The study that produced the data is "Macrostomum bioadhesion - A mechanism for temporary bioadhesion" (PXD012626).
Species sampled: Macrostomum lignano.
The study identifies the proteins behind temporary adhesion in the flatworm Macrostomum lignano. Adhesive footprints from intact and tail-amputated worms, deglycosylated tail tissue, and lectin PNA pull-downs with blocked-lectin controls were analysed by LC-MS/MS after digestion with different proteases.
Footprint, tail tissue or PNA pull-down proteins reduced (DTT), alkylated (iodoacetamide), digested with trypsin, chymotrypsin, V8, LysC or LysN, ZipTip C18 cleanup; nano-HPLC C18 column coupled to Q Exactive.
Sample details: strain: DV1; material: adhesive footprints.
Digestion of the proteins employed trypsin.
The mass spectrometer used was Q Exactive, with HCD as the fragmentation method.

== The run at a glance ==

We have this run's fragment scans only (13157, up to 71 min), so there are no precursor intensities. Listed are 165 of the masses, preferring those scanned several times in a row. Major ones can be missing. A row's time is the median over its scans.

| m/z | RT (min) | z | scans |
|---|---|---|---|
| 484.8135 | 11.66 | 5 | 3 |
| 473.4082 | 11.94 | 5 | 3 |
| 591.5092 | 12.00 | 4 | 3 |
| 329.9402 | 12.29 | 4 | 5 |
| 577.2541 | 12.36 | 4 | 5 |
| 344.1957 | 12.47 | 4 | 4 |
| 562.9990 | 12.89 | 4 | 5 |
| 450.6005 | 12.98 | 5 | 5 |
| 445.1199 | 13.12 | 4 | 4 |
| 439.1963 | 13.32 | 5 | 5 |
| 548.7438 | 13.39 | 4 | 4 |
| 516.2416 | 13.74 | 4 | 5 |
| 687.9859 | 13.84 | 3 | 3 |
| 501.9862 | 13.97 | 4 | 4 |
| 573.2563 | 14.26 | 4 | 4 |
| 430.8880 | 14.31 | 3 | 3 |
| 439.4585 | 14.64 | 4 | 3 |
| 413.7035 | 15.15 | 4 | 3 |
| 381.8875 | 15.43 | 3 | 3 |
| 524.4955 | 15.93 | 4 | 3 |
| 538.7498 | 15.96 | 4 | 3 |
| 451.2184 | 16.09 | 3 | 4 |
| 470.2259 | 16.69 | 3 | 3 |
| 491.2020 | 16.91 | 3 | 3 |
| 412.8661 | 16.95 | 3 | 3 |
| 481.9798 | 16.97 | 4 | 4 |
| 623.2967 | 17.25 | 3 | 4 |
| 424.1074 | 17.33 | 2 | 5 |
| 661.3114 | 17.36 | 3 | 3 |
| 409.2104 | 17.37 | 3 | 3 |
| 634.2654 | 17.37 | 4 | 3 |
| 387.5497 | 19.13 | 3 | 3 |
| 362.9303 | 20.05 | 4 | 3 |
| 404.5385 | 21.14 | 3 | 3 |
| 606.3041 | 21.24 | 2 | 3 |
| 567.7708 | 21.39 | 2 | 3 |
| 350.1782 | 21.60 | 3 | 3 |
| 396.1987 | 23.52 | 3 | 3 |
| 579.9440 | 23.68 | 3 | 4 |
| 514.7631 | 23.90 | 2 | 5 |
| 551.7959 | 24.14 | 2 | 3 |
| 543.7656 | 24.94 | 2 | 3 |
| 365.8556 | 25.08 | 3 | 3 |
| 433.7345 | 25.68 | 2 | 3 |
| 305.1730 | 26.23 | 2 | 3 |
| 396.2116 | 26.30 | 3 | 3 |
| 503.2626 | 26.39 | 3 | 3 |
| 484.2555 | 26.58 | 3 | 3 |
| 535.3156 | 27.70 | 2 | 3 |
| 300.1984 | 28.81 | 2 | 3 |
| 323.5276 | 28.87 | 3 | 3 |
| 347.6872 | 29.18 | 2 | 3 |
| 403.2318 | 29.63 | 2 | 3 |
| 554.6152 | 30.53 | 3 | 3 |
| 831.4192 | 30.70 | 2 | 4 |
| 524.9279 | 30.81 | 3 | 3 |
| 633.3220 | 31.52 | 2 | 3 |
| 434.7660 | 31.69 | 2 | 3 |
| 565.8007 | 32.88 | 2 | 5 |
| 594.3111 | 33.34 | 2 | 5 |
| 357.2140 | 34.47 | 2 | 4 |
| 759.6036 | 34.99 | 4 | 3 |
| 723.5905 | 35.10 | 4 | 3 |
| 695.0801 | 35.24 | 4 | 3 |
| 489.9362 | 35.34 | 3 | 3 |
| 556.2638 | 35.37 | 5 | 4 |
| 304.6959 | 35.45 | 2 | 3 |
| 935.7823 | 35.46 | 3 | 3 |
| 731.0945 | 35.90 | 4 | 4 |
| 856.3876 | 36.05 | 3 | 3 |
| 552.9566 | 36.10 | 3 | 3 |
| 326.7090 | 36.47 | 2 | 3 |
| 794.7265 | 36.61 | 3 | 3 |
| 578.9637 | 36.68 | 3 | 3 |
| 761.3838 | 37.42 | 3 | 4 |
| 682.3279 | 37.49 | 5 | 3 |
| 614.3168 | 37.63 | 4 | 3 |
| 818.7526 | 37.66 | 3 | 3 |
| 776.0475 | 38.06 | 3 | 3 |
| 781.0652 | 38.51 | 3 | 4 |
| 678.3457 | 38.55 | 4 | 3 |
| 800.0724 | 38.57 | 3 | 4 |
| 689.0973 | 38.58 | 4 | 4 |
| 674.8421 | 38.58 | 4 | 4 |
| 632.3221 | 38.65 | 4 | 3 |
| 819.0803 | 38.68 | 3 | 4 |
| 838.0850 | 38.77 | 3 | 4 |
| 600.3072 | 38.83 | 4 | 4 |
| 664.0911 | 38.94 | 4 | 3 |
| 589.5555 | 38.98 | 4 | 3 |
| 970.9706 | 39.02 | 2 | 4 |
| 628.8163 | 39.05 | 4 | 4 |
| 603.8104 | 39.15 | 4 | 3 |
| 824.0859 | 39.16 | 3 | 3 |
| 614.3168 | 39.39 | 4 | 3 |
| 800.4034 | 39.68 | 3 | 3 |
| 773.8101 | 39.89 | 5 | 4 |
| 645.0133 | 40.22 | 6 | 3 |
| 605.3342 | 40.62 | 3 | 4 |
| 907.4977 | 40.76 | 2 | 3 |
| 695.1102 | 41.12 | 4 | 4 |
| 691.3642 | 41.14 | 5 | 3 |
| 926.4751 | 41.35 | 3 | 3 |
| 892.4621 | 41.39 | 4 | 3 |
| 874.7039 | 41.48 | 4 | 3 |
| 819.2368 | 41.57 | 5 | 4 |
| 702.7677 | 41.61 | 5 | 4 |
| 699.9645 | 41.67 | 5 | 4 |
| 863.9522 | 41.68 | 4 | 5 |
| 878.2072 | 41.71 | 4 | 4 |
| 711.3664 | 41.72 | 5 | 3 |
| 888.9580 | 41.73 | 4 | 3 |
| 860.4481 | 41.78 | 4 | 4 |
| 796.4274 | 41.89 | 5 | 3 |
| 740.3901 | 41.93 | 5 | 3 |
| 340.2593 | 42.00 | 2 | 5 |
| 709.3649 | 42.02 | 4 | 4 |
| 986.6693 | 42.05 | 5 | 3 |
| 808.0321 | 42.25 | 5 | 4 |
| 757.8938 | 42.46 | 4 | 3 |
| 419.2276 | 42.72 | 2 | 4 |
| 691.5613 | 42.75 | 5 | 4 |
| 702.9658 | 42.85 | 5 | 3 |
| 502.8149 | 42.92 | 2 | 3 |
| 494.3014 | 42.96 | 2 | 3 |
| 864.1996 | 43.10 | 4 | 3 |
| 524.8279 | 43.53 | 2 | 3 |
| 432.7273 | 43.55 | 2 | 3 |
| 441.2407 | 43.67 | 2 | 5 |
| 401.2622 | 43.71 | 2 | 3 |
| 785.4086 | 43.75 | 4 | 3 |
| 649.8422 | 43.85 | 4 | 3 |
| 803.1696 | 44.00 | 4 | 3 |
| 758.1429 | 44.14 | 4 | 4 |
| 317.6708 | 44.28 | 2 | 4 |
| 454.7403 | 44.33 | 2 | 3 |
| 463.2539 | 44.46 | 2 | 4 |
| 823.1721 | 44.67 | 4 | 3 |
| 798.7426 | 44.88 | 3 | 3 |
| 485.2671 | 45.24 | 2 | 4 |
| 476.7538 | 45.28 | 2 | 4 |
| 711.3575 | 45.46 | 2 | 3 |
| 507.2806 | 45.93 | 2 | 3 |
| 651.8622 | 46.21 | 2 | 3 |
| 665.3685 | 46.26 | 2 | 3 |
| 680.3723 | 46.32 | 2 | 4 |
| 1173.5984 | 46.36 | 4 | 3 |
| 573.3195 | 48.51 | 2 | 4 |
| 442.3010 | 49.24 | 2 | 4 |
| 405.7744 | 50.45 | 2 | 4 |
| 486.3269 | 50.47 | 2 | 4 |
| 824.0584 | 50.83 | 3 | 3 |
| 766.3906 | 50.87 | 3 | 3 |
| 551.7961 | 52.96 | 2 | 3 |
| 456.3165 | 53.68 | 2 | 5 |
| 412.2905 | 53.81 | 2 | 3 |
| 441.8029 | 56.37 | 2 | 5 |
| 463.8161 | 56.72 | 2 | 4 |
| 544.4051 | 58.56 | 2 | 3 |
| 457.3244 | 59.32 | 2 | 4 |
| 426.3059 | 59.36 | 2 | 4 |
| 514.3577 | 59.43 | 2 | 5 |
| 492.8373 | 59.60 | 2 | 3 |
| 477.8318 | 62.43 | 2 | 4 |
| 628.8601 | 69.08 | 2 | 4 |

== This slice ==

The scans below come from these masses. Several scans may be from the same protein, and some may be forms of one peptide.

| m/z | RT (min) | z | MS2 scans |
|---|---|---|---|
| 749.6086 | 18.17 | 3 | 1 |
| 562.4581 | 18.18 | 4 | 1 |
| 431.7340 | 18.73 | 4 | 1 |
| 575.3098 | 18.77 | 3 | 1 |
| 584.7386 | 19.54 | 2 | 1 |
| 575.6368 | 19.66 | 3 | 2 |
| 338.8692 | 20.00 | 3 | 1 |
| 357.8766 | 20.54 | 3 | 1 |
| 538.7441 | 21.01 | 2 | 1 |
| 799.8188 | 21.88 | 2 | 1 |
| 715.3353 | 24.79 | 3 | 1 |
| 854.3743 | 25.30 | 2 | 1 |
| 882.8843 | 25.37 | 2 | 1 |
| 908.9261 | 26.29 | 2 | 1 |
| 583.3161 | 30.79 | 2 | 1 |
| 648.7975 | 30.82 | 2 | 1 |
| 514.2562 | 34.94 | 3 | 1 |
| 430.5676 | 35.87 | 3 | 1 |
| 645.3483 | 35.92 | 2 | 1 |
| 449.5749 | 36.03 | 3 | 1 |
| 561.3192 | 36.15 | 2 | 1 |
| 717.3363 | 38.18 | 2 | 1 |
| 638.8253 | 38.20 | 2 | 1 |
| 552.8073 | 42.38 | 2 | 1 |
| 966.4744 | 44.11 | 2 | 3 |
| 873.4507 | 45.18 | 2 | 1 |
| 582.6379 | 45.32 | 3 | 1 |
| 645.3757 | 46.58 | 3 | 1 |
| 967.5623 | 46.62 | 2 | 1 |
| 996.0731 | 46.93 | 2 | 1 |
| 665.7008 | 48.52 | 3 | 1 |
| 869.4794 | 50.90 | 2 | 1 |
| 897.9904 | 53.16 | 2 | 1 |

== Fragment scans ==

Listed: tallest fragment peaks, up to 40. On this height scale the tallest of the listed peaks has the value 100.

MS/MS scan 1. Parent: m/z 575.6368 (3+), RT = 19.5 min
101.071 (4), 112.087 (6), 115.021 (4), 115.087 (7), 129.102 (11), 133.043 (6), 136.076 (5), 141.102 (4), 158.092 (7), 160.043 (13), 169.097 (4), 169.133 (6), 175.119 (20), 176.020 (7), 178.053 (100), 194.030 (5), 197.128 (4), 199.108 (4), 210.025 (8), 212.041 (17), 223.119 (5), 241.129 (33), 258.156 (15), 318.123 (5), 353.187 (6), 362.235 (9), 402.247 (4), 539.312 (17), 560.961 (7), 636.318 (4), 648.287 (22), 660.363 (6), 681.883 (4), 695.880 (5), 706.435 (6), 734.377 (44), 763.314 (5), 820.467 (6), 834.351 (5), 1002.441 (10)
What each peak is: 101.071 immonium Q, 112.087 immonium R-NH3, 133.043 immonium C(cam), 141.102 internal-PA-CO, 158.092 y1-NH3, 169.097 internal-PA, 169.133 internal-PV-CO, 175.119 y1, 197.128 internal-PV, 241.129 b2-NH3, 258.156 b2, 318.123 y2-NH3, 362.235 b6++, 402.247 b7-NH3++, 539.312 b10++, 636.318 y12++, 648.287 y6, 660.363 b13++, 695.880 b14++, 706.435 b6-NH3, 734.377 y14++, 763.314 y7, 834.351 y8, 1002.441 y10
Proposed sequence: TRPVLRPAAN(+0.98)GGQAC(+57.02)R
Assignment confidence: 0.99

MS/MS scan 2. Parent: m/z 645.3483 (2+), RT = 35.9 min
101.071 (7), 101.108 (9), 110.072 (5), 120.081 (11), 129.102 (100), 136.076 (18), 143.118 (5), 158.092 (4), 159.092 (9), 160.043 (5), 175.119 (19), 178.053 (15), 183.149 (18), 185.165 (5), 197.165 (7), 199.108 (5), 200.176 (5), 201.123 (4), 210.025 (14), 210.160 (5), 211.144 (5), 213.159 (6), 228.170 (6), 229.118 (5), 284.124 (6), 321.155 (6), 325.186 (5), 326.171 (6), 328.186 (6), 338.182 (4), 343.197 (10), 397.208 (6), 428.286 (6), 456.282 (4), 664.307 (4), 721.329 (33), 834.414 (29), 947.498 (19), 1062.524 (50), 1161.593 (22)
What each peak is: 101.108 a1, 136.076 immonium Y, 158.092 y1-NH3, 175.119 y1, 200.176 a2, 201.123 internal-DI-CO, 210.160 b2-H2O, 211.144 b2-NH3, 228.170 b2, 229.118 internal-DI, 321.155 y2-NH3, 325.186 b3-H2O, 326.171 b3-NH3, 328.186 internal-VDI, 338.182 y2, 343.197 b3, 428.286 a4, 456.282 b4, 664.307 y4, 721.329 y5, 834.414 y6, 947.498 y7, 1062.524 y8, 1161.593 y9
Proposed sequence: KVDILGYYYR
Assignment confidence: 0.99

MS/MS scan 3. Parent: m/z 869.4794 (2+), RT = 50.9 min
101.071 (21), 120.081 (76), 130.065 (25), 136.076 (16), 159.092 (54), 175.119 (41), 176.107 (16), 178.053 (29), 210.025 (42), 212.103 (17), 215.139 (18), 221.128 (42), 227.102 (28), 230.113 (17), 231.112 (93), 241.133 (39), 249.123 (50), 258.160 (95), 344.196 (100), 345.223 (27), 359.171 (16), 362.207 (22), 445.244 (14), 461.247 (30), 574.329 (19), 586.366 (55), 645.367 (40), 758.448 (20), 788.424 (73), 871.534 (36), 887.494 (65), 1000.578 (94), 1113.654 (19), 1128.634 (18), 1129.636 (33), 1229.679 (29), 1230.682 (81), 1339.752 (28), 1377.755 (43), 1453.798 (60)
What each peak is: 101.071 immonium Q, 120.081 immonium F, 175.119 y1, 212.103 internal-TQ-H2O, 215.139 internal-TL, 221.128 a2, 230.113 internal-TQ, 231.112 b2-H2O, 249.123 b2, 344.196 b3-H2O, 345.223 y3, 362.207 b3, 586.366 y5, 788.424 y7, 887.494 y8, 1000.578 y9, 1128.634 y10, 1229.679 y11
Proposed sequence: FTLFTQLVSDQLGLR
Assignment confidence: 0.99

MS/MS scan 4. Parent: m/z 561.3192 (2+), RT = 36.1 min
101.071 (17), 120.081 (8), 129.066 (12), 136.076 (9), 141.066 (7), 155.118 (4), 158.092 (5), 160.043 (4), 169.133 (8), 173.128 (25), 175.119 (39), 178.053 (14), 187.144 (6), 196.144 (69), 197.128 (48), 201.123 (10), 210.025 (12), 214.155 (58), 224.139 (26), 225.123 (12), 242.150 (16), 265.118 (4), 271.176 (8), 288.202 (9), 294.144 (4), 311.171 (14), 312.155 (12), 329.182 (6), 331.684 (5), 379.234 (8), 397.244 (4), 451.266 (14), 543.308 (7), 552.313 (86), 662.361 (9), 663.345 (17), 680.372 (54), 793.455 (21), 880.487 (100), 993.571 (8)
What each peak is: 101.071 a1, 136.076 immonium Y, 158.092 y1-NH3, 173.128 internal-LS-CO, 175.119 y1, 201.123 internal-LS, 214.155 a2, 224.139 b2-H2O, 225.123 b2-NH3, 242.150 b2, 265.118 internal-TY, 271.176 y2-NH3, 288.202 y2, 311.171 b3-H2O, 312.155 b3-NH3, 329.182 b3, 331.684 y5-H2O++, 451.266 y3, 552.313 y4, 662.361 y5-H2O, 663.345 y5-NH3, 680.372 y5, 793.455 y6, 880.487 y7, 993.571 y8
Proposed sequence: QLSLQTYIR
Assignment confidence: 0.99

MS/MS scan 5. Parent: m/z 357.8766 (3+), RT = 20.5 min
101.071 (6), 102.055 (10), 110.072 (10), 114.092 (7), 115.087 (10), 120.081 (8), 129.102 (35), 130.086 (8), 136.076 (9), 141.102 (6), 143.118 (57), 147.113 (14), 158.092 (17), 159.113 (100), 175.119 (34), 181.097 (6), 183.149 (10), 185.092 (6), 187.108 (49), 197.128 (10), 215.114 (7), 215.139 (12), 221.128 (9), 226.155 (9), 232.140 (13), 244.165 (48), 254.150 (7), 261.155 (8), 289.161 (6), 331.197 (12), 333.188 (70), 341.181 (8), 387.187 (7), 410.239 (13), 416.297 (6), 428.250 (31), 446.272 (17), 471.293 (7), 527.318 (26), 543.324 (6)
What each peak is: 102.055 immonium E, 141.102 b2-H2O++, 143.118 a1, 158.092 y1-NH3, 175.119 y1, 215.114 y2-NH3, 232.140 y2, 333.188 y3, 410.239 b3-H2O, 428.250 b3, 446.272 y4, 543.324 y5
Proposed sequence: (+57.02)-LKETPITGR
Assignment confidence: 0.60
Other possibilities: LK(+57.02)ETPITGR 0.05; LKE(+57.02)TPITGR 0.05; none of these 0.30

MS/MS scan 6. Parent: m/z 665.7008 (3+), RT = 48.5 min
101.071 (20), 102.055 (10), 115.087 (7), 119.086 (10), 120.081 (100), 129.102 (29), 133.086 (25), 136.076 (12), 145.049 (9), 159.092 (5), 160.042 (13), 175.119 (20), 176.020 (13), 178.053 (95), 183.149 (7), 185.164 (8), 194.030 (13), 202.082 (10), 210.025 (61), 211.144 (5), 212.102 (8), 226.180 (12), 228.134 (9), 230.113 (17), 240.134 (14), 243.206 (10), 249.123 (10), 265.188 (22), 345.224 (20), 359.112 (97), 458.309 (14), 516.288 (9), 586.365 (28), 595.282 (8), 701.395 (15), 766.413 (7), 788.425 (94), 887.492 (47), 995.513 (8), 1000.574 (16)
Compared with scan 3, the neutral mass is about 257.14 Da heavier. Shared peaks include that scan's y1, y3, y5, y7, y8 and y9.
What each peak is: 101.071 immonium Q, 102.055 a1, 120.081 immonium F, 175.119 y1, 212.102 internal-TQ-H2O, 230.113 internal-TQ, 240.134 b2-H2O, 249.123 internal-FT, 345.224 y3, 458.309 y4, 586.365 y5, 701.395 y6, 766.413 b6, 788.425 y7, 887.492 y8, 995.513 b8, 1000.574 y9
Proposed sequence: EKFTLFTQLVSDQLGLR
Assignment confidence: 0.99

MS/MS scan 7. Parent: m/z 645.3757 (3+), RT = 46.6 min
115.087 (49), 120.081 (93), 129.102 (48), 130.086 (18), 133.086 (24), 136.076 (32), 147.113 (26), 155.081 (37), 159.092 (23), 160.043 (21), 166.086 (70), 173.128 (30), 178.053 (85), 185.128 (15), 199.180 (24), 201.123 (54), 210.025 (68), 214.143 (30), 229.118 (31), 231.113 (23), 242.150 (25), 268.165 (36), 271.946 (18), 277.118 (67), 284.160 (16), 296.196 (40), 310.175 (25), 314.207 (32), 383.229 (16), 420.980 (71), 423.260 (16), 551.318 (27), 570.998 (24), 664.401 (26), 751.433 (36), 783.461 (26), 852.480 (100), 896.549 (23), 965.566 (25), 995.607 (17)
What each peak is: 129.102 y1-H2O, 130.086 y1-NH3, 136.076 immonium Y, 147.113 y1, 173.128 a2, 201.123 b2, 268.165 internal-PGL, 296.196 b3-H2O, 310.175 y2, 314.207 b3, 423.260 y3, 551.318 y4, 664.401 y5, 751.433 y6, 852.480 y7, 965.566 y8
Proposed sequence: LSIISSTPGLITSIQLYK
Assignment confidence: 0.99

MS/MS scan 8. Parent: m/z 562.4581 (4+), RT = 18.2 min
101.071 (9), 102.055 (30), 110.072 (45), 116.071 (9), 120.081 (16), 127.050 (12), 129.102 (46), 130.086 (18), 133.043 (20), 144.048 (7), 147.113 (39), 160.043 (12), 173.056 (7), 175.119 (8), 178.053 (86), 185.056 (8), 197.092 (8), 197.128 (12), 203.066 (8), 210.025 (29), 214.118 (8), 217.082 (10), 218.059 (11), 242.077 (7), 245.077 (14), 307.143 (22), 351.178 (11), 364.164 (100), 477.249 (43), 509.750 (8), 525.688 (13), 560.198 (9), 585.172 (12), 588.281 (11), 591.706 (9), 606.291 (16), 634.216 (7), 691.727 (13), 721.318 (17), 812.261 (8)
What each peak is: 102.055 immonium E, 110.072 immonium H, 129.102 y1-H2O, 130.086 y1-NH3, 133.043 immonium C(cam), 147.113 y1, 173.056 internal-DG, 185.056 internal-SD-H2O, 197.092 b2-NH3, 203.066 internal-SD, 214.118 b2, 217.082 internal-DE-CO, 218.059 internal-C(+57.02)G, 245.077 internal-DE, 307.143 y2, 351.178 b3, 364.164 y3, 477.249 y4, 525.688 b9++, 588.281 y5-H2O, 606.291 y5, 634.216 b11++, 691.727 b12++, 721.318 y6, 812.261 b15-H2O++
Proposed sequence: VNHC(+57.02)DGHDDC(+57.02)GDGSDEIGC(+57.02)K
Assignment confidence: 0.99

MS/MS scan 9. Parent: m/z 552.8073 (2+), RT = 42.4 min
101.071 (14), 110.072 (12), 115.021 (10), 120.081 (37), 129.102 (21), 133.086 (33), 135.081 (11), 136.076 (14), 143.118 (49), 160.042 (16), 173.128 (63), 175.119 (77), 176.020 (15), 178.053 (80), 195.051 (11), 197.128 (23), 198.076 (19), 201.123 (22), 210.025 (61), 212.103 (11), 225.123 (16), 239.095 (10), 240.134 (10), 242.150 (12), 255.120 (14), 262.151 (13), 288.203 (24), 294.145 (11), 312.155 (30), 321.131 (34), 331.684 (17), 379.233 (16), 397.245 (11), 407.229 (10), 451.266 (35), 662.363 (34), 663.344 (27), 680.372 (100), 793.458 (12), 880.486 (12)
Against scan 4, this peptide measures about 17.02 Da lighter. Shared peaks include scan 4's y1, y2, y3, y5, y6 and y7. Shifted by that mass: scan 4's b2 to 225.123, b3 to 312.155.
What each peak is: 101.071 immonium Q, 136.076 immonium Y, 173.128 internal-LS-CO, 175.119 y1, 197.128 a2, 201.123 internal-LS, 225.123 b2, 242.150 internal-LQ, 288.203 y2, 294.145 b3-H2O, 312.155 b3, 331.684 y5-H2O++, 407.229 b4-H2O, 451.266 y3, 662.363 y5-H2O, 663.344 y5-NH3, 680.372 y5, 793.458 y6, 880.486 y7
Proposed sequence: (-17.03)-QLSLQTYIR
Assignment confidence: 0.99

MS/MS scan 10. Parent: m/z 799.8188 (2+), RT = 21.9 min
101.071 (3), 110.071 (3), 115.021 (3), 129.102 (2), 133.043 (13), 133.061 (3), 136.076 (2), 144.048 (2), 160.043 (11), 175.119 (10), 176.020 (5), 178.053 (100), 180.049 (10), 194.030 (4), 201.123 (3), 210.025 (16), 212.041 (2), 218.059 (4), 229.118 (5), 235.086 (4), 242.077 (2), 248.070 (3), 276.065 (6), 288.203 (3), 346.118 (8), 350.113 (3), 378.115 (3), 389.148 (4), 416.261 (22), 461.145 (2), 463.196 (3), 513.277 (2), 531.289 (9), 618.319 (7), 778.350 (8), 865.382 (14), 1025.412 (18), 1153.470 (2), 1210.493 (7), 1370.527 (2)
What each peak is: 101.071 immonium Q, 133.043 immonium C(cam), 175.119 y1, 201.123 a2, 229.118 b2, 288.203 y2, 346.118 internal-C(+57.02)GQ, 389.148 b3, 416.261 y4, 461.145 internal-DC(+57.02)GQ, 531.289 y5, 618.319 y6, 778.350 y7, 865.382 y8, 1025.412 y9, 1153.470 y10, 1210.493 y11, 1370.527 y12
Proposed sequence: IDC(+57.02)GQC(+57.02)SC(+57.02)SN(+0.98)GALR
Assignment confidence: 0.99

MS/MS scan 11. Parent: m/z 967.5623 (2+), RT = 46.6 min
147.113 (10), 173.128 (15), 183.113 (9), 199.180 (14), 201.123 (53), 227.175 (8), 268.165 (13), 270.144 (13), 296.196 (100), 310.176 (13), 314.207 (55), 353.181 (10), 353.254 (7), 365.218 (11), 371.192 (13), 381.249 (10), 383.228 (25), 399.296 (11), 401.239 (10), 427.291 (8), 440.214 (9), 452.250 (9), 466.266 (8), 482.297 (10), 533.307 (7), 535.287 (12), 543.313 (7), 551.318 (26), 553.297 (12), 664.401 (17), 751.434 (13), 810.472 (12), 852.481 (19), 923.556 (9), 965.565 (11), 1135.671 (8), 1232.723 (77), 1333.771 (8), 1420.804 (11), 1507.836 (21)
Same neutral mass as scan 7, in a different charge state and at about the same time. The peaks in common include scan 7's b3, y1, y2, y4, y5, y6, y7 and y8.
What each peak is: 147.113 y1, 173.128 a2, 183.113 b2-H2O, 199.180 internal-II-CO, 201.123 b2, 227.175 internal-II, 268.165 internal-PGL, 296.196 b3-H2O, 310.176 y2, 314.207 b3, 381.249 internal-PGLI, 399.296 a4, 401.239 internal-SIIS, 427.291 b4, 482.297 internal-PGLIT, 533.307 y4-H2O, 551.318 y4, 664.401 y5, 751.434 y6, 852.481 y7, 965.565 y8, 1135.671 y10, 1232.723 y11, 1333.771 y12, 1420.804 y13, 1507.836 y14
Proposed sequence: LSIISSTPGLITSIQLYK
Assignment confidence: 0.99

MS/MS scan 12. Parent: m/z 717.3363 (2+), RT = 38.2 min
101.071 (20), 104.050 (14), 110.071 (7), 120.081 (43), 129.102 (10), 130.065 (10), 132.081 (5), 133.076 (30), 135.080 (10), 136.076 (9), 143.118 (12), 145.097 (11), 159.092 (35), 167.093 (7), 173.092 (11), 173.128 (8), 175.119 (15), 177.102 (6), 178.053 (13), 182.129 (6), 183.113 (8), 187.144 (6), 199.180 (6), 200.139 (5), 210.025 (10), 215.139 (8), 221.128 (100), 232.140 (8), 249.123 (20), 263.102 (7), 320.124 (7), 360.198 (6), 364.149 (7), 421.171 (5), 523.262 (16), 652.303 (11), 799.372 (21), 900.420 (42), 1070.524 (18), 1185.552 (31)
What each peak is: 101.071 immonium Q, 120.081 immonium F, 136.076 immonium Y, 175.119 y1, 187.144 internal-LT-CO, 215.139 internal-LT, 221.128 a2, 232.140 y2, 249.123 b2, 263.102 internal-FD, 320.124 internal-FDG, 360.198 y3, 364.149 b3, 421.171 b4, 523.262 y4, 652.303 y5, 799.372 y6, 900.420 y7, 1070.524 y9, 1185.552 y10
Proposed sequence: TFDGLTFEYQGR
Assignment confidence: 0.99

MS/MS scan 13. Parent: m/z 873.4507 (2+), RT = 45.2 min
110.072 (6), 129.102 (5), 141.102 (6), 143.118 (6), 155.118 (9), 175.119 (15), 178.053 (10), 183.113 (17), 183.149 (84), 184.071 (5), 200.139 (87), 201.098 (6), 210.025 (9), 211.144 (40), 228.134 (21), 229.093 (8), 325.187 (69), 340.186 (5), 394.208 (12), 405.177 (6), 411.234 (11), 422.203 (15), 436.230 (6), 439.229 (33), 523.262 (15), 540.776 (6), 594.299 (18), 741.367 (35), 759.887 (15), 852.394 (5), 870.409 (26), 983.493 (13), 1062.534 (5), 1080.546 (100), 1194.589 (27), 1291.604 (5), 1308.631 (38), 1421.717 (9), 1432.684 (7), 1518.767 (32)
What each peak is: 175.119 y1, 183.149 internal-LP-CO, 200.139 a2, 201.098 internal-NN-CO, 211.144 internal-LP, 228.134 b2, 229.093 internal-NN, 325.187 b3, 340.186 internal-PIE, 436.230 y3, 439.229 internal-PINN, 523.262 y4, 540.776 y9++, 594.299 y5, 741.367 y6, 759.887 y13++, 852.394 y7-H2O, 870.409 y7, 983.493 y8, 1062.534 y9-H2O, 1080.546 y9, 1194.589 y10, 1291.604 y11-NH3, 1308.631 y11, 1421.717 y12, 1518.767 y13
Proposed sequence: NLPINNPIEFASNFR
Assignment confidence: 0.99

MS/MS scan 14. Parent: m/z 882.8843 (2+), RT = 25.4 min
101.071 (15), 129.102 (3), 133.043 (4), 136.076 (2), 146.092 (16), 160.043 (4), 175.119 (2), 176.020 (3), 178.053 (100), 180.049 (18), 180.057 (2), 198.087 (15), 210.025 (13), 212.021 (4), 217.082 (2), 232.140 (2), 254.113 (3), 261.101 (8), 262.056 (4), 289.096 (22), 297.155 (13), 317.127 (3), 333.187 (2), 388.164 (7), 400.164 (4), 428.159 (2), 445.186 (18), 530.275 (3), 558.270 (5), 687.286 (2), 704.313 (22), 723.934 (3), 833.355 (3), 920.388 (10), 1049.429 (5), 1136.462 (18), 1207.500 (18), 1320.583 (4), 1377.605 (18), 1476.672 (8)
What each peak is: 101.071 a1, 133.043 immonium C(cam), 175.119 y1, 217.082 internal-SE, 232.140 y2, 261.101 a2, 289.096 b2, 317.127 internal-C(+57.02)VG, 333.187 y3, 388.164 b3, 445.186 b4, 530.275 a5, 558.270 b5, 687.286 y6-NH3, 704.313 y6, 833.355 y7, 920.388 y8, 1049.429 y9, 1136.462 y10, 1207.500 y11, 1320.583 y12, 1377.605 y13, 1476.672 y14
Proposed sequence: (+57.02)-AC(+57.02)VGLASESEPC(+57.02)NTGR
Assignment confidence: 0.90

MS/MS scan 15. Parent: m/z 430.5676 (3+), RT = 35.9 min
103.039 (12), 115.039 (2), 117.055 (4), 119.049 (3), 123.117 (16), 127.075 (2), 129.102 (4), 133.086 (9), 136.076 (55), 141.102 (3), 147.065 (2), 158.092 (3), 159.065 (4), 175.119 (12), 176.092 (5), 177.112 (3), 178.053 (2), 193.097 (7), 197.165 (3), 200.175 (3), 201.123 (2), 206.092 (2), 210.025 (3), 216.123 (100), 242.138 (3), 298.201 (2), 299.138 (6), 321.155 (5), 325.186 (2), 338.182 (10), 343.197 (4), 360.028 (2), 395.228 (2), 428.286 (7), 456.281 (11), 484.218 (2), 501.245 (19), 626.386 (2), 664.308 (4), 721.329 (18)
The same neutral mass as scan 2, in a different charge state and at about the same time. Recurring here: that scan's b3, b4, y1, y2, y4 and y5.
What each peak is: 136.076 immonium Y, 158.092 y1-NH3, 175.119 y1, 200.175 a2, 321.155 y2-NH3, 325.186 b3-H2O, 338.182 y2, 343.197 b3, 395.228 b7++, 428.286 a4, 456.281 b4, 484.218 y3-NH3, 501.245 y3, 626.386 b6, 664.308 y4, 721.329 y5
Proposed sequence: KVDILGYYYR
Assignment confidence: 0.99

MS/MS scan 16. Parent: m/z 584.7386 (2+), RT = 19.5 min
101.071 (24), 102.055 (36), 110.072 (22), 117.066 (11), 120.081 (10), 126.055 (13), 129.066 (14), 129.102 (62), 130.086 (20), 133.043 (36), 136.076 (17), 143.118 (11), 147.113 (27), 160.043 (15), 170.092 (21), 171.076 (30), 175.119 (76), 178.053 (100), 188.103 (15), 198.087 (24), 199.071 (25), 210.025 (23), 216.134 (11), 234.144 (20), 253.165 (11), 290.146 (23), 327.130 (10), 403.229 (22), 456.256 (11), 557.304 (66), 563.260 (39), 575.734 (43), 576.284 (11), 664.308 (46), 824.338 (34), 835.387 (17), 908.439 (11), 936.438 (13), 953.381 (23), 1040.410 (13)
What each peak is: 101.071 a1, 102.055 immonium E, 133.043 immonium C(cam), 175.119 y1, 188.103 a2, 198.087 b2-H2O, 199.071 b2-NH3, 290.146 y2, 327.130 b3-H2O, 403.229 y3, 563.260 y4, 575.734 precursor-H2O++, 664.308 y5, 824.338 y6, 953.381 y7, 1040.410 y8
Proposed sequence: QSEC(+57.02)TC(+57.02)LDR
Assignment confidence: 0.99

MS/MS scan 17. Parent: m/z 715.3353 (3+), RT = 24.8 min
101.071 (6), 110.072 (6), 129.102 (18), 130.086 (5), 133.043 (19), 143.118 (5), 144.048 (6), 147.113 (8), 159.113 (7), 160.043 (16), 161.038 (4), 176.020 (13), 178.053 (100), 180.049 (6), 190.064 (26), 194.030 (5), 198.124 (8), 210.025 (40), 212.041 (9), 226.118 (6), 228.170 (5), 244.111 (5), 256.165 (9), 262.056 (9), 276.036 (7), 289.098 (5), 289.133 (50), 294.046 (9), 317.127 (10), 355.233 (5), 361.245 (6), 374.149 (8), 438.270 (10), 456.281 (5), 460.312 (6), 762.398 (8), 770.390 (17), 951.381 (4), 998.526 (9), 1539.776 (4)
What each peak is: 101.071 immonium Q, 110.072 immonium H, 129.102 y1-H2O, 130.086 y1-NH3, 133.043 immonium C(cam), 147.113 y1, 190.064 a1, 228.170 y2-H2O, 289.098 internal-GAC(+57.02), 289.133 a2, 317.127 b2, 374.149 b3, 762.398 y7, 770.390 y15++, 998.526 y9, 1539.776 y15
Proposed sequence: (+57.02)-C(+57.02)VGAC(+57.02)PGSNSVHVTEQGTVK
Assignment confidence: 0.35
Other possibilities: none of these 0.65

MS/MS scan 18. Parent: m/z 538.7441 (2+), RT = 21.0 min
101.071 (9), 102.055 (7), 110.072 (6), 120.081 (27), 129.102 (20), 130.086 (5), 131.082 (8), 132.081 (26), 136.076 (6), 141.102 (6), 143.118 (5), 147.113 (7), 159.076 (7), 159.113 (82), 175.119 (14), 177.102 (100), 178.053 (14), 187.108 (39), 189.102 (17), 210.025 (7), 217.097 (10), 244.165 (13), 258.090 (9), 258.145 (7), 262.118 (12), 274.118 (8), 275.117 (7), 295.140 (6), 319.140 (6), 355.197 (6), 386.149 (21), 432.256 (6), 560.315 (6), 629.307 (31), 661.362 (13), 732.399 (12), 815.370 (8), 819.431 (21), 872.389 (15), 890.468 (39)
What each peak is: 101.071 immonium Q, 102.055 immonium E, 120.081 immonium F, 129.102 y1-H2O, 130.086 y1-NH3, 147.113 y1, 177.102 a1, 244.165 y2, 262.118 b2, 319.140 b3, 355.197 y3-NH3, 386.149 internal-PC(+57.02)Q, 629.307 y5, 815.370 y7, 872.389 y8
Proposed sequence: (+57.02)-FGGEPC(+57.02)QPK
Assignment confidence: 0.85
Other possibilities: none of these 0.15

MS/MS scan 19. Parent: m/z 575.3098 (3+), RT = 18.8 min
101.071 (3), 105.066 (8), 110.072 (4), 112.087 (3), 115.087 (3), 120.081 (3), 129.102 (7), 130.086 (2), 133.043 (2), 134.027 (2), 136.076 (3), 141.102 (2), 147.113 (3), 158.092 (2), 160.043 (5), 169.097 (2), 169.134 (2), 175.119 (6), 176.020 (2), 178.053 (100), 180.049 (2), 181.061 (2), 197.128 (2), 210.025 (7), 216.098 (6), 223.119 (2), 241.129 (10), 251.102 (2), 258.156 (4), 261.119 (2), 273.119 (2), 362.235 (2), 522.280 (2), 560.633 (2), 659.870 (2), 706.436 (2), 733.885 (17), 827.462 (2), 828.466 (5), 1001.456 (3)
Compared with scan 1, the neutral mass is about 0.98 Da lighter. Recurring here: scan 1's b2, b6++ and y1. Shifted by that mass, divided by the ion's charge: scan 1's b13++ to 659.870, y10 to 1001.456, y14++ to 733.885.
What each peak is: 101.071 immonium Q, 112.087 immonium R-NH3, 133.043 immonium C(cam), 158.092 y1-NH3, 175.119 y1, 241.129 b2-NH3, 258.156 b2, 362.235 b6++, 659.870 b13++, 706.436 b6-NH3, 733.885 y14++, 1001.456 y10
Proposed sequence: TRPVLRPAANGGQAC(+57.02)R
Assignment confidence: 0.90

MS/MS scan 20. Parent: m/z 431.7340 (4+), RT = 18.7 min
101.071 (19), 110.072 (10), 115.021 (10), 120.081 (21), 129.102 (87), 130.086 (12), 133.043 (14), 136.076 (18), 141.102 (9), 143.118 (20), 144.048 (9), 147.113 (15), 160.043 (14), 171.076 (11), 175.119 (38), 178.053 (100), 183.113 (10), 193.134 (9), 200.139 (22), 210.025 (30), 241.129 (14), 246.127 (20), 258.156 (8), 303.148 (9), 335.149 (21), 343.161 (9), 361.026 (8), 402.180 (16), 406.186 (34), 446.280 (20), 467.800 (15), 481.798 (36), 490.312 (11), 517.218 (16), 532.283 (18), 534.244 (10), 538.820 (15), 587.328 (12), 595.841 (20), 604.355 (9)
Compared with scan 1, the neutral mass is about 0.98 Da lighter. Recurring here: that scan's b2 and y1. Moved by the same mass, divided by the ion's charge: scan 1's b10++ to 538.820.
What each peak is: 101.071 immonium Q, 133.043 immonium C(cam), 175.119 y1, 241.129 b2-NH3, 258.156 b2, 335.149 y2, 406.186 y3, 446.280 b8++, 481.798 b9++, 517.218 y4-NH3, 534.244 y4, 538.820 b10++, 587.328 b12-NH3++, 595.841 b12++
Proposed sequence: TRPVLRPAANGGQAC(+57.02)R
Assignment confidence: 0.99

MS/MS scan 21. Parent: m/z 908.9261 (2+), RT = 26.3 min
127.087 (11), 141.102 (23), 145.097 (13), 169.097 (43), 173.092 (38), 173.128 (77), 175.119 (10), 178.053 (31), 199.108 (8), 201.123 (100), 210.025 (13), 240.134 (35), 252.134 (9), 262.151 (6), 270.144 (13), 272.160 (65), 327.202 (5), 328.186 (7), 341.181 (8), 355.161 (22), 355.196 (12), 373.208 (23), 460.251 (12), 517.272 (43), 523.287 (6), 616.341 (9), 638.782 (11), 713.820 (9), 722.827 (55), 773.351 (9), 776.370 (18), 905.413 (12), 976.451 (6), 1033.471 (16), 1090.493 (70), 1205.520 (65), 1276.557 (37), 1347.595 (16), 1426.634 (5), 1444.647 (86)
What each peak is: 141.102 internal-PA-CO, 145.097 internal-AT-CO, 169.097 internal-PA, 173.092 internal-AT, 173.128 a2, 175.119 y1, 199.108 internal-TP, 201.123 b2, 240.134 internal-PAA, 252.134 internal-ATP-H2O, 262.151 y2, 270.144 internal-ATP, 272.160 b3, 341.181 internal-ATPA, 355.161 internal-PAAN(+0.98), 355.196 b4-H2O, 373.208 b4, 460.251 y4, 517.272 y5, 523.287 b6-H2O, 616.341 y6, 638.782 y13++, 713.820 y15-H2O++, 722.827 y15++, 773.351 y16++, 776.370 y7, 905.413 y8, 976.451 y9, 1033.471 y10, 1090.493 y11, 1205.520 y12, 1276.557 y13, 1347.595 y14, 1426.634 y15-H2O, 1444.647 y15
Proposed sequence: SIATPAAN(+0.98)GGAEC(+57.02)VGPTSR
Assignment confidence: 0.99

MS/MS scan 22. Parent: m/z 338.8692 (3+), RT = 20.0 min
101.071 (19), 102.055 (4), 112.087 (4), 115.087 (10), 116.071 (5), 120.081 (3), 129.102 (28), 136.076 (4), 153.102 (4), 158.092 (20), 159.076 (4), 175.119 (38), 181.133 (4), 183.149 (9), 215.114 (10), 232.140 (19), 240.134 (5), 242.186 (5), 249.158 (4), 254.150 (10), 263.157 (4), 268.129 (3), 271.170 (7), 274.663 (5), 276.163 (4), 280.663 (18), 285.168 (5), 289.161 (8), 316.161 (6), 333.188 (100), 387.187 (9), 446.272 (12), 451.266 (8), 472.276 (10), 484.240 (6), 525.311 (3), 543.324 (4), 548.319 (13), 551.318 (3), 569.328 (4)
What each peak is: 102.055 immonium E, 112.087 immonium R-NH3, 158.092 y1-NH3, 159.076 internal-TG, 175.119 y1, 215.114 y2-NH3, 232.140 y2, 242.186 b2, 276.163 b5-H2O++, 285.168 b5++, 316.161 y3-NH3, 333.188 y3, 446.272 y4, 472.276 b4, 525.311 y5-H2O, 543.324 y5, 551.318 b5-H2O, 569.328 b5
Proposed sequence: LKETPITGR
Assignment confidence: 0.98

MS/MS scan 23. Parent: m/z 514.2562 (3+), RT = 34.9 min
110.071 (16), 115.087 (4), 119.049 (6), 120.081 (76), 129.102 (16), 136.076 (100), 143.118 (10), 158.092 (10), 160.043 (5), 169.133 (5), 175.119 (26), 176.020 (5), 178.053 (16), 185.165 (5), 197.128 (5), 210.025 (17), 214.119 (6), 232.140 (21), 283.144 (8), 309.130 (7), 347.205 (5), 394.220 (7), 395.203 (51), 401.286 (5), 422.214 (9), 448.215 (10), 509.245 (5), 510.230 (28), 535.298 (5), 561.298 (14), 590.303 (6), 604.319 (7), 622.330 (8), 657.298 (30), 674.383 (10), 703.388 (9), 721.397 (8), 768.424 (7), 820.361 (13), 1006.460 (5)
What each peak is: 110.071 immonium H, 120.081 immonium F, 136.076 immonium Y, 143.118 a2, 158.092 y1-NH3, 175.119 y1, 309.130 internal-GNH, 394.220 a4, 395.203 y3, 422.214 b4, 510.230 y4, 535.298 b5, 604.319 b6-H2O, 622.330 b6, 657.298 y5, 703.388 b7-H2O, 721.397 b7, 820.361 y6, 1006.460 y8
Proposed sequence: IGNHLSVYFDGYR
Assignment confidence: 0.99

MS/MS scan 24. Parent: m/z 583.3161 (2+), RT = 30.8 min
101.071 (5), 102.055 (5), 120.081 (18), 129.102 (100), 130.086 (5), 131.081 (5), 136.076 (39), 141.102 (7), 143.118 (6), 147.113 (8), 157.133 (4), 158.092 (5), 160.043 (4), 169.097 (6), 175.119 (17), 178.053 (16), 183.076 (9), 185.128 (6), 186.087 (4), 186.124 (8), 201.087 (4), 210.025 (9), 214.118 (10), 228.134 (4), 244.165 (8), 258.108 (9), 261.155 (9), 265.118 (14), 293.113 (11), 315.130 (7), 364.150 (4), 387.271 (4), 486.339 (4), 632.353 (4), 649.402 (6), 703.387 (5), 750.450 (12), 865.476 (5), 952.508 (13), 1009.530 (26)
What each peak is: 129.102 a1, 136.076 immonium Y, 158.092 y1-NH3, 175.119 y1, 186.124 a2, 214.118 b2, 265.118 internal-TY, 387.271 y3, 486.339 y4, 649.402 y5, 750.450 y6, 865.476 y7, 952.508 y8, 1009.530 y9
Proposed sequence: (+57.02)-VGSDTYVLVR
Assignment confidence: 0.85
Other possibilities: none of these 0.15

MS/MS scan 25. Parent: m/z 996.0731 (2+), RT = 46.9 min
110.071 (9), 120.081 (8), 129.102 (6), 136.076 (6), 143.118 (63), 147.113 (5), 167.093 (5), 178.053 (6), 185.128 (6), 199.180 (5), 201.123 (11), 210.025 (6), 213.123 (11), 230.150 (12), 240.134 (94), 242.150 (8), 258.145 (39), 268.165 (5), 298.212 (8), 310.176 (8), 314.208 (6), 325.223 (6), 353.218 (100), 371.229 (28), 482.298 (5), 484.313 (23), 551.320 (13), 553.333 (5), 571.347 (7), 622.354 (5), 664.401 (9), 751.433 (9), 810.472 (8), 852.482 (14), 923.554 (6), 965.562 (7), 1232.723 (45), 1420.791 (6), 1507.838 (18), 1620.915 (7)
Compared with scan 11, the neutral mass is about 57.02 Da heavier. The peaks in common include scan 11's y4, y5, y6, y7, y8, y11, y13 and y14. Shifted by that mass: scan 11's b2 to 258.145, b3 to 371.229, b4 to 484.313.
What each peak is: 129.102 y1-H2O, 136.076 immonium Y, 143.118 a1, 147.113 y1, 201.123 internal-SI, 230.150 a2, 240.134 b2-H2O, 242.150 internal-IQ, 258.145 b2, 268.165 internal-PGL, 310.176 y2, 314.208 internal-SII, 353.218 b3-H2O, 371.229 b3, 482.298 internal-PGLIT, 484.313 b4, 551.320 y4, 553.333 b5-H2O, 571.347 b5, 664.401 y5, 751.433 y6, 852.482 y7, 965.562 y8, 1232.723 y11, 1420.791 y13, 1507.838 y14, 1620.915 y15
Proposed sequence: (+57.02)-LSIISSTPGLITSIQLYK
Assignment confidence: 0.70
Other possibilities: none of these 0.30

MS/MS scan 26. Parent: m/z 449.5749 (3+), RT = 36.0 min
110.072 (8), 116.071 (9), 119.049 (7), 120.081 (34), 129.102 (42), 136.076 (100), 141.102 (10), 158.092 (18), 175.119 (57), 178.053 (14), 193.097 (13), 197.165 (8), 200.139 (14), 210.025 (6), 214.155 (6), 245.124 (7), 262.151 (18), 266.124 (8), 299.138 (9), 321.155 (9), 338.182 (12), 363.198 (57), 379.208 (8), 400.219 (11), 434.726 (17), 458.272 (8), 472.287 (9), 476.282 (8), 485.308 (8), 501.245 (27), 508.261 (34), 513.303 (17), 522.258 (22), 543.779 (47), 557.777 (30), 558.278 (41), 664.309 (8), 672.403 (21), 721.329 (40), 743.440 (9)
Relative to scan 2, this peptide measures about 57.02 Da heavier. Shared peaks include that scan's y1, y2, y4 and y5. Shifted by that mass: scan 2's b3 to 400.219, b4 to 513.303.
What each peak is: 136.076 immonium Y, 158.092 y1-NH3, 175.119 y1, 321.155 y2-NH3, 338.182 y2, 400.219 b3, 485.308 a4, 501.245 y3, 513.303 b4, 664.309 y4, 721.329 y5
Proposed sequence: KVD(+57.02)ILGYYYR
Assignment confidence: 0.55
Other possibilities: (+57.02)-KVDILGYYYR 0.15; none of these 0.30

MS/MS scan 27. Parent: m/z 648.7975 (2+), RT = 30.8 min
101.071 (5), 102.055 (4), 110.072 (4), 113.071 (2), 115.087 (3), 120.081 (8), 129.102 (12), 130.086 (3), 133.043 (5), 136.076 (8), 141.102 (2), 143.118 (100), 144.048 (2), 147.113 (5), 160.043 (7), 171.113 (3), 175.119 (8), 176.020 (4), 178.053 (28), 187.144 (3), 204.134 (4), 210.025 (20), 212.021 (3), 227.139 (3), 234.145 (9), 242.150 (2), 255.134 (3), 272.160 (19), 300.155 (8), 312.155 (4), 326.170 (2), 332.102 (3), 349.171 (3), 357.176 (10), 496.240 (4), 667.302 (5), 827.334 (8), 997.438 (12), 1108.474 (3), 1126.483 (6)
What each peak is: 102.055 immonium E, 120.081 immonium F, 129.102 y1-H2O, 130.086 y1-NH3, 133.043 immonium C(cam), 143.118 a1, 147.113 y1, 171.113 b1, 234.145 y2, 272.160 a2, 300.155 b2, 332.102 internal-C(+57.02)GN, 349.171 y3, 357.176 b3, 496.240 y4, 667.302 y6, 827.334 y7, 997.438 y9, 1108.474 y10-H2O, 1126.483 y10
Proposed sequence: (+57.02)-IEGLC(+57.02)GNFDSK
Assignment confidence: 0.90

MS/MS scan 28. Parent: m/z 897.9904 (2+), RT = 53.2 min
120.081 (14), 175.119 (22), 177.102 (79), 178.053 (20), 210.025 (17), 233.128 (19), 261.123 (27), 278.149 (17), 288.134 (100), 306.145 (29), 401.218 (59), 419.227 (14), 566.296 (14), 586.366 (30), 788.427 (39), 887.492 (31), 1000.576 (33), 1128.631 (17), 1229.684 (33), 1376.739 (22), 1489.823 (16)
Compared with scan 3, the neutral mass is about 57.02 Da heavier. Recurring here: scan 3's y1, y5, y7, y8, y9, y10 and y11. Moved by the same mass: scan 3's b2 to 306.145, b3 to 419.227.
What each peak is: 120.081 immonium F, 175.119 y1, 177.102 a1, 278.149 a2, 288.134 b2-H2O, 306.145 b2, 401.218 b3-H2O, 419.227 b3, 566.296 b4, 586.366 y5, 788.427 y7, 887.492 y8, 1000.576 y9, 1128.631 y10, 1229.684 y11, 1376.739 y12, 1489.823 y13
Proposed sequence: (+57.02)-FTLFTQLVSDQLGLR
Assignment confidence: 0.70
Other possibilities: none of these 0.30

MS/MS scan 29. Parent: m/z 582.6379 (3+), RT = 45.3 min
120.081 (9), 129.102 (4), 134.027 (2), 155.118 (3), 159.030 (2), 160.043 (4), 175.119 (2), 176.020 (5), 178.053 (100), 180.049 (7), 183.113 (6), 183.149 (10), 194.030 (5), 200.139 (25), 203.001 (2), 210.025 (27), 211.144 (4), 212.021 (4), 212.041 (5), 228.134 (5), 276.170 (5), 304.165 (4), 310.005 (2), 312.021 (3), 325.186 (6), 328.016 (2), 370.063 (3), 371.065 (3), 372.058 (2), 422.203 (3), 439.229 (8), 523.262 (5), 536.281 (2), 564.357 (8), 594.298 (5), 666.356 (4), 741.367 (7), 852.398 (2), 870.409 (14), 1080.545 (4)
Same neutral mass as scan 13, in a different charge state and at about the same time. Recurring here: that scan's b2, b3, y1, y4, y5, y6, y7 and y9.
What each peak is: 120.081 immonium F, 175.119 y1, 200.139 a2, 228.134 b2, 325.186 b3, 439.229 internal-PINN, 523.262 y4, 536.281 internal-PINNP, 594.298 y5, 666.356 b6, 741.367 y6, 852.398 y7-H2O, 870.409 y7, 1080.545 y9
Proposed sequence: NLPINNPIEFASNFR
Assignment confidence: 0.98

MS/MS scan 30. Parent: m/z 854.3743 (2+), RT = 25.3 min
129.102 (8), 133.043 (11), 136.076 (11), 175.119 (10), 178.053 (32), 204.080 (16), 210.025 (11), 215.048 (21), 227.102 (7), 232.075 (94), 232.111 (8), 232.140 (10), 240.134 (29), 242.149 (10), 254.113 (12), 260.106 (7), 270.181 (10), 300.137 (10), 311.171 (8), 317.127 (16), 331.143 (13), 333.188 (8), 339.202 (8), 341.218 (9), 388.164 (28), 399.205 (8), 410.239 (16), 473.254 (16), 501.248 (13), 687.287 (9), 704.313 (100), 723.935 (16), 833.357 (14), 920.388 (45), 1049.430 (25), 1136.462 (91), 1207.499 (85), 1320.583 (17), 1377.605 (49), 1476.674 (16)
Compared with scan 14, this peptide measures about 57.02 Da lighter. Shared peaks include that scan's y7, y8, y9, y10, y11, y12, y13 and y14. Shifted by that mass: scan 14's b2 to 232.075, b3 to 331.143, b4 to 388.164, b5 to 501.248.
What each peak is: 133.043 immonium C(cam), 175.119 y1, 204.080 a2, 227.102 internal-EP, 232.075 b2, 232.111 internal-C(+57.02)V-CO, 232.140 y2, 242.149 internal-GLA, 260.106 internal-C(+57.02)V, 270.181 internal-VGL, 317.127 internal-C(+57.02)VG, 331.143 b3, 333.188 y3, 341.218 internal-VGLA, 388.164 b4, 473.254 a5, 501.248 b5, 687.287 y6-NH3, 704.313 y6, 833.357 y7, 920.388 y8, 1049.430 y9, 1136.462 y10, 1207.499 y11, 1320.583 y12, 1377.605 y13, 1476.674 y14
Proposed sequence: AC(+57.02)VGLASESEPC(+57.02)NTGR
Assignment confidence: 0.99

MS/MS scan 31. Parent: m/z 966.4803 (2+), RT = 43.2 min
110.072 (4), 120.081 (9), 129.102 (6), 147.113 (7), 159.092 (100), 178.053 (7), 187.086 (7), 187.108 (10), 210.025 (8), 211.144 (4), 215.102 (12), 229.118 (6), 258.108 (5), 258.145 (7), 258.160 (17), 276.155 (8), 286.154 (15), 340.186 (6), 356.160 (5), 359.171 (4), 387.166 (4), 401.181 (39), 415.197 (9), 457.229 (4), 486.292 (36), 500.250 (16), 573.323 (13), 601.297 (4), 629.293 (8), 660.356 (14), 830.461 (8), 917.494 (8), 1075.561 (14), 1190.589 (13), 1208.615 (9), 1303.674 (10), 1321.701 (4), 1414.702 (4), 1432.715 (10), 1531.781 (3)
What each peak is: 129.102 y1-H2O, 147.113 y1, 159.092 immonium W, 187.108 a2, 211.144 internal-PL, 215.102 b2, 229.118 internal-VE, 258.145 y2-H2O, 258.160 internal-VW-CO, 276.155 y2, 286.154 internal-VW, 340.186 internal-PLE, 401.181 b3, 415.197 internal-WVE, 457.229 internal-VELD, 486.292 y4, 500.250 b4, 573.323 y5, 601.297 a5, 629.293 b5, 660.356 y6, 830.461 y8, 917.494 y9, 1075.561 y11, 1190.589 y12, 1303.674 y13, 1414.702 y14-H2O, 1432.715 y14, 1531.781 y15
Proposed sequence: DVWVELDGTSGLSSPLEK
Assignment confidence: 0.99

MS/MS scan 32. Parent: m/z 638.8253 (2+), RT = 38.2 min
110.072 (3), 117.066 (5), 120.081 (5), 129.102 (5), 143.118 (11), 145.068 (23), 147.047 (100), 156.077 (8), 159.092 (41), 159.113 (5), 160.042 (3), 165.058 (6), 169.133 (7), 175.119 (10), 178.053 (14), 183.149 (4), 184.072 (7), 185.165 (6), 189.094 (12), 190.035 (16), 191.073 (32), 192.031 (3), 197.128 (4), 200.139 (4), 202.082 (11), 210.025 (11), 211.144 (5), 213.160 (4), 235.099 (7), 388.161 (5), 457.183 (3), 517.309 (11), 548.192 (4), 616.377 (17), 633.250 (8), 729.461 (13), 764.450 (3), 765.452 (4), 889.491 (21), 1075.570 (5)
What each peak is: 117.066 a1, 159.092 immonium W, 175.119 y1, 184.072 b2-H2O, 202.082 b2, 388.161 b3, 517.309 y4, 548.192 b4, 616.377 y5, 729.461 y6, 889.491 y7, 1075.570 y8
Proposed sequence: (+57.02)-SGWC(+57.02)IVTLQR
Assignment confidence: 0.70
Other possibilities: none of these 0.30

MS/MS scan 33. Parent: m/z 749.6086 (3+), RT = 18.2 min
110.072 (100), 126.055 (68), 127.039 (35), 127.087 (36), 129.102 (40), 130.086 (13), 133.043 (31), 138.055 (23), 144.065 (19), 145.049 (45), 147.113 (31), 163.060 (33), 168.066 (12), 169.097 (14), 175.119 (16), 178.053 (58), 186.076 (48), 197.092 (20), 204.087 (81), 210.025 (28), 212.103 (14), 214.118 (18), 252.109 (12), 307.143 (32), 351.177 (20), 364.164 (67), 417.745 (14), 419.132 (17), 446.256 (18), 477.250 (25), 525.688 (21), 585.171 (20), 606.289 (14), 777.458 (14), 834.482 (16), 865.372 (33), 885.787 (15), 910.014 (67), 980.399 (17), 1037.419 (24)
The same neutral mass as scan 8, in a different charge state and at about the same time. The peaks in common include scan 8's b2, b3, b9++, y1, y2, y3, y4 and y5.
What each peak is: 110.072 immonium H, 129.102 y1-H2O, 130.086 y1-NH3, 133.043 immonium C(cam), 147.113 y1, 197.092 b2-NH3, 214.118 b2, 307.143 y2, 351.177 b3, 364.164 y3, 477.250 y4, 525.688 b9++, 606.289 y5, 865.372 y8, 885.787 b16++, 980.399 y9, 1037.419 y10
Proposed sequence: VNHC(+57.02)DGHDDC(+57.02)GDGSDEIGC(+57.02)K
Assignment confidence: 0.99

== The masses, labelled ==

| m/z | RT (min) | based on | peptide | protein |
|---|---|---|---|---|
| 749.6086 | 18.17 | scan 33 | VNHC(+57.02)DGHDDC(+57.02)GDGSDEIGC(+57.02)K | SCO-spondin (A0A267FNX5) |
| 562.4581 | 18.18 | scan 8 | VNHC(+57.02)DGHDDC(+57.02)GDGSDEIGC(+57.02)K | SCO-spondin (A0A267FNX5) |
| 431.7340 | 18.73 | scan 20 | TRPVLRPAANGGQAC(+57.02)R | SCO-spondin (A0A267FNX5) |
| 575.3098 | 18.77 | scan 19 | TRPVLRPAANGGQAC(+57.02)R | SCO-spondin (A0A267FNX5) |
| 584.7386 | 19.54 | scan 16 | QSEC(+57.02)TC(+57.02)LDR | SCO-spondin (A0A267FNX5) |
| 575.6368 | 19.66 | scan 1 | TRPVLRPAAN(+0.98)GGQAC(+57.02)R | SCO-spondin (A0A267FNX5) |
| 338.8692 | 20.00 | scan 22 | LKETPITGR | SCO-spondin (A0A267FNX5) |
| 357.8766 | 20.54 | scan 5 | (+57.02)-LKETPITGR (uncertain) | SCO-spondin (A0A267FNX5), if the peptide is right |
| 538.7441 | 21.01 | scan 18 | (+57.02)-FGGEPC(+57.02)QPK | SCO-spondin (A0A267FNX5) |
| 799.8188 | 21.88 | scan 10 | IDC(+57.02)GQC(+57.02)SC(+57.02)SN(+0.98)GALR | SCO-spondin (A0A267FNX5) |
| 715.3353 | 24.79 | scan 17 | (+57.02)-C(+57.02)VGAC(+57.02)PGSNSVHVTEQGTVK (only a guess) | SCO-spondin (A0A267FNX5), if the peptide is right |
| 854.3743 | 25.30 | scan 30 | AC(+57.02)VGLASESEPC(+57.02)NTGR | SCO-spondin (A0A267FNX5) |
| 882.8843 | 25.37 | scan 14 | (+57.02)-AC(+57.02)VGLASESEPC(+57.02)NTGR | SCO-spondin (A0A267FNX5) |
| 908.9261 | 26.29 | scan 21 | SIATPAAN(+0.98)GGAEC(+57.02)VGPTSR | SCO-spondin (A0A267FNX5) |
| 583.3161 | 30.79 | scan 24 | (+57.02)-VGSDTYVLVR | SCO-spondin (A0A267FNX5) |
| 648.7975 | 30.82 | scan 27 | (+57.02)-IEGLC(+57.02)GNFDSK | SCO-spondin (A0A267FNX5) |
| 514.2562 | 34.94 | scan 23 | IGNHLSVYFDGYR | SCO-spondin (A0A267FNX5) |
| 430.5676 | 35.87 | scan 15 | KVDILGYYYR | SCO-spondin (A0A267FNX5) |
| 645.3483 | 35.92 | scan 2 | KVDILGYYYR | SCO-spondin (A0A267FNX5) |
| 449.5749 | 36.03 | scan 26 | KVD(+57.02)ILGYYYR (uncertain) | SCO-spondin (A0A267FNX5), if the peptide is right |
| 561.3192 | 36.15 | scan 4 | QLSLQTYIR | SCO-spondin (A0A267FNX5) |
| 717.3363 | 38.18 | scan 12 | TFDGLTFEYQGR | SCO-spondin (A0A267FNX5) |
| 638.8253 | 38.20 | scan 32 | (+57.02)-SGWC(+57.02)IVTLQR (uncertain) | SCO-spondin (A0A267FNX5), if the peptide is right |
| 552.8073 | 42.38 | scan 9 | (-17.03)-QLSLQTYIR | SCO-spondin (A0A267FNX5) |
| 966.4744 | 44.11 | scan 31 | DVWVELDGTSGLSSPLEK | SCO-spondin (A0A267FNX5) |
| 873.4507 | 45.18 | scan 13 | NLPINNPIEFASNFR | SCO-spondin (A0A267FNX5) |
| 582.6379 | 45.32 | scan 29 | NLPINNPIEFASNFR | SCO-spondin (A0A267FNX5) |
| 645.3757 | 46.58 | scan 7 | LSIISSTPGLITSIQLYK | a variant or close relative of SCO-spondin (A0A267FNX5) |
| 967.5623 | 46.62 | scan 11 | LSIISSTPGLITSIQLYK | a variant or close relative of SCO-spondin (A0A267FNX5) |
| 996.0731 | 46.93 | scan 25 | (+57.02)-LSIISSTPGLITSIQLYK (uncertain) | a variant or close relative of SCO-spondin (A0A267FNX5), if the peptide is right |
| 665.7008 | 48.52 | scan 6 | EKFTLFTQLVSDQLGLR | SCO-spondin (A0A267FNX5) |
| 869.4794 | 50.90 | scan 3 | FTLFTQLVSDQLGLR | SCO-spondin (A0A267FNX5) |
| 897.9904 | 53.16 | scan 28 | (+57.02)-FTLFTQLVSDQLGLR (uncertain) | SCO-spondin (A0A267FNX5), if the peptide is right |

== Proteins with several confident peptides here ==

- Scans 1, 2, 3, 4, 6, 7, 8, 9, 10, 11, 12, 13, 14, 15, 16, 18, 19, 20, 21, 22, 23, 24, 27, 29, 30, 31 and 33: 19 peptides of SCO-spondin (BOX15_Mlig000138g1, A0A267FNX5) or of its close relatives. Scans 5, 17, 25, 26, 28 and 32 may belong here too.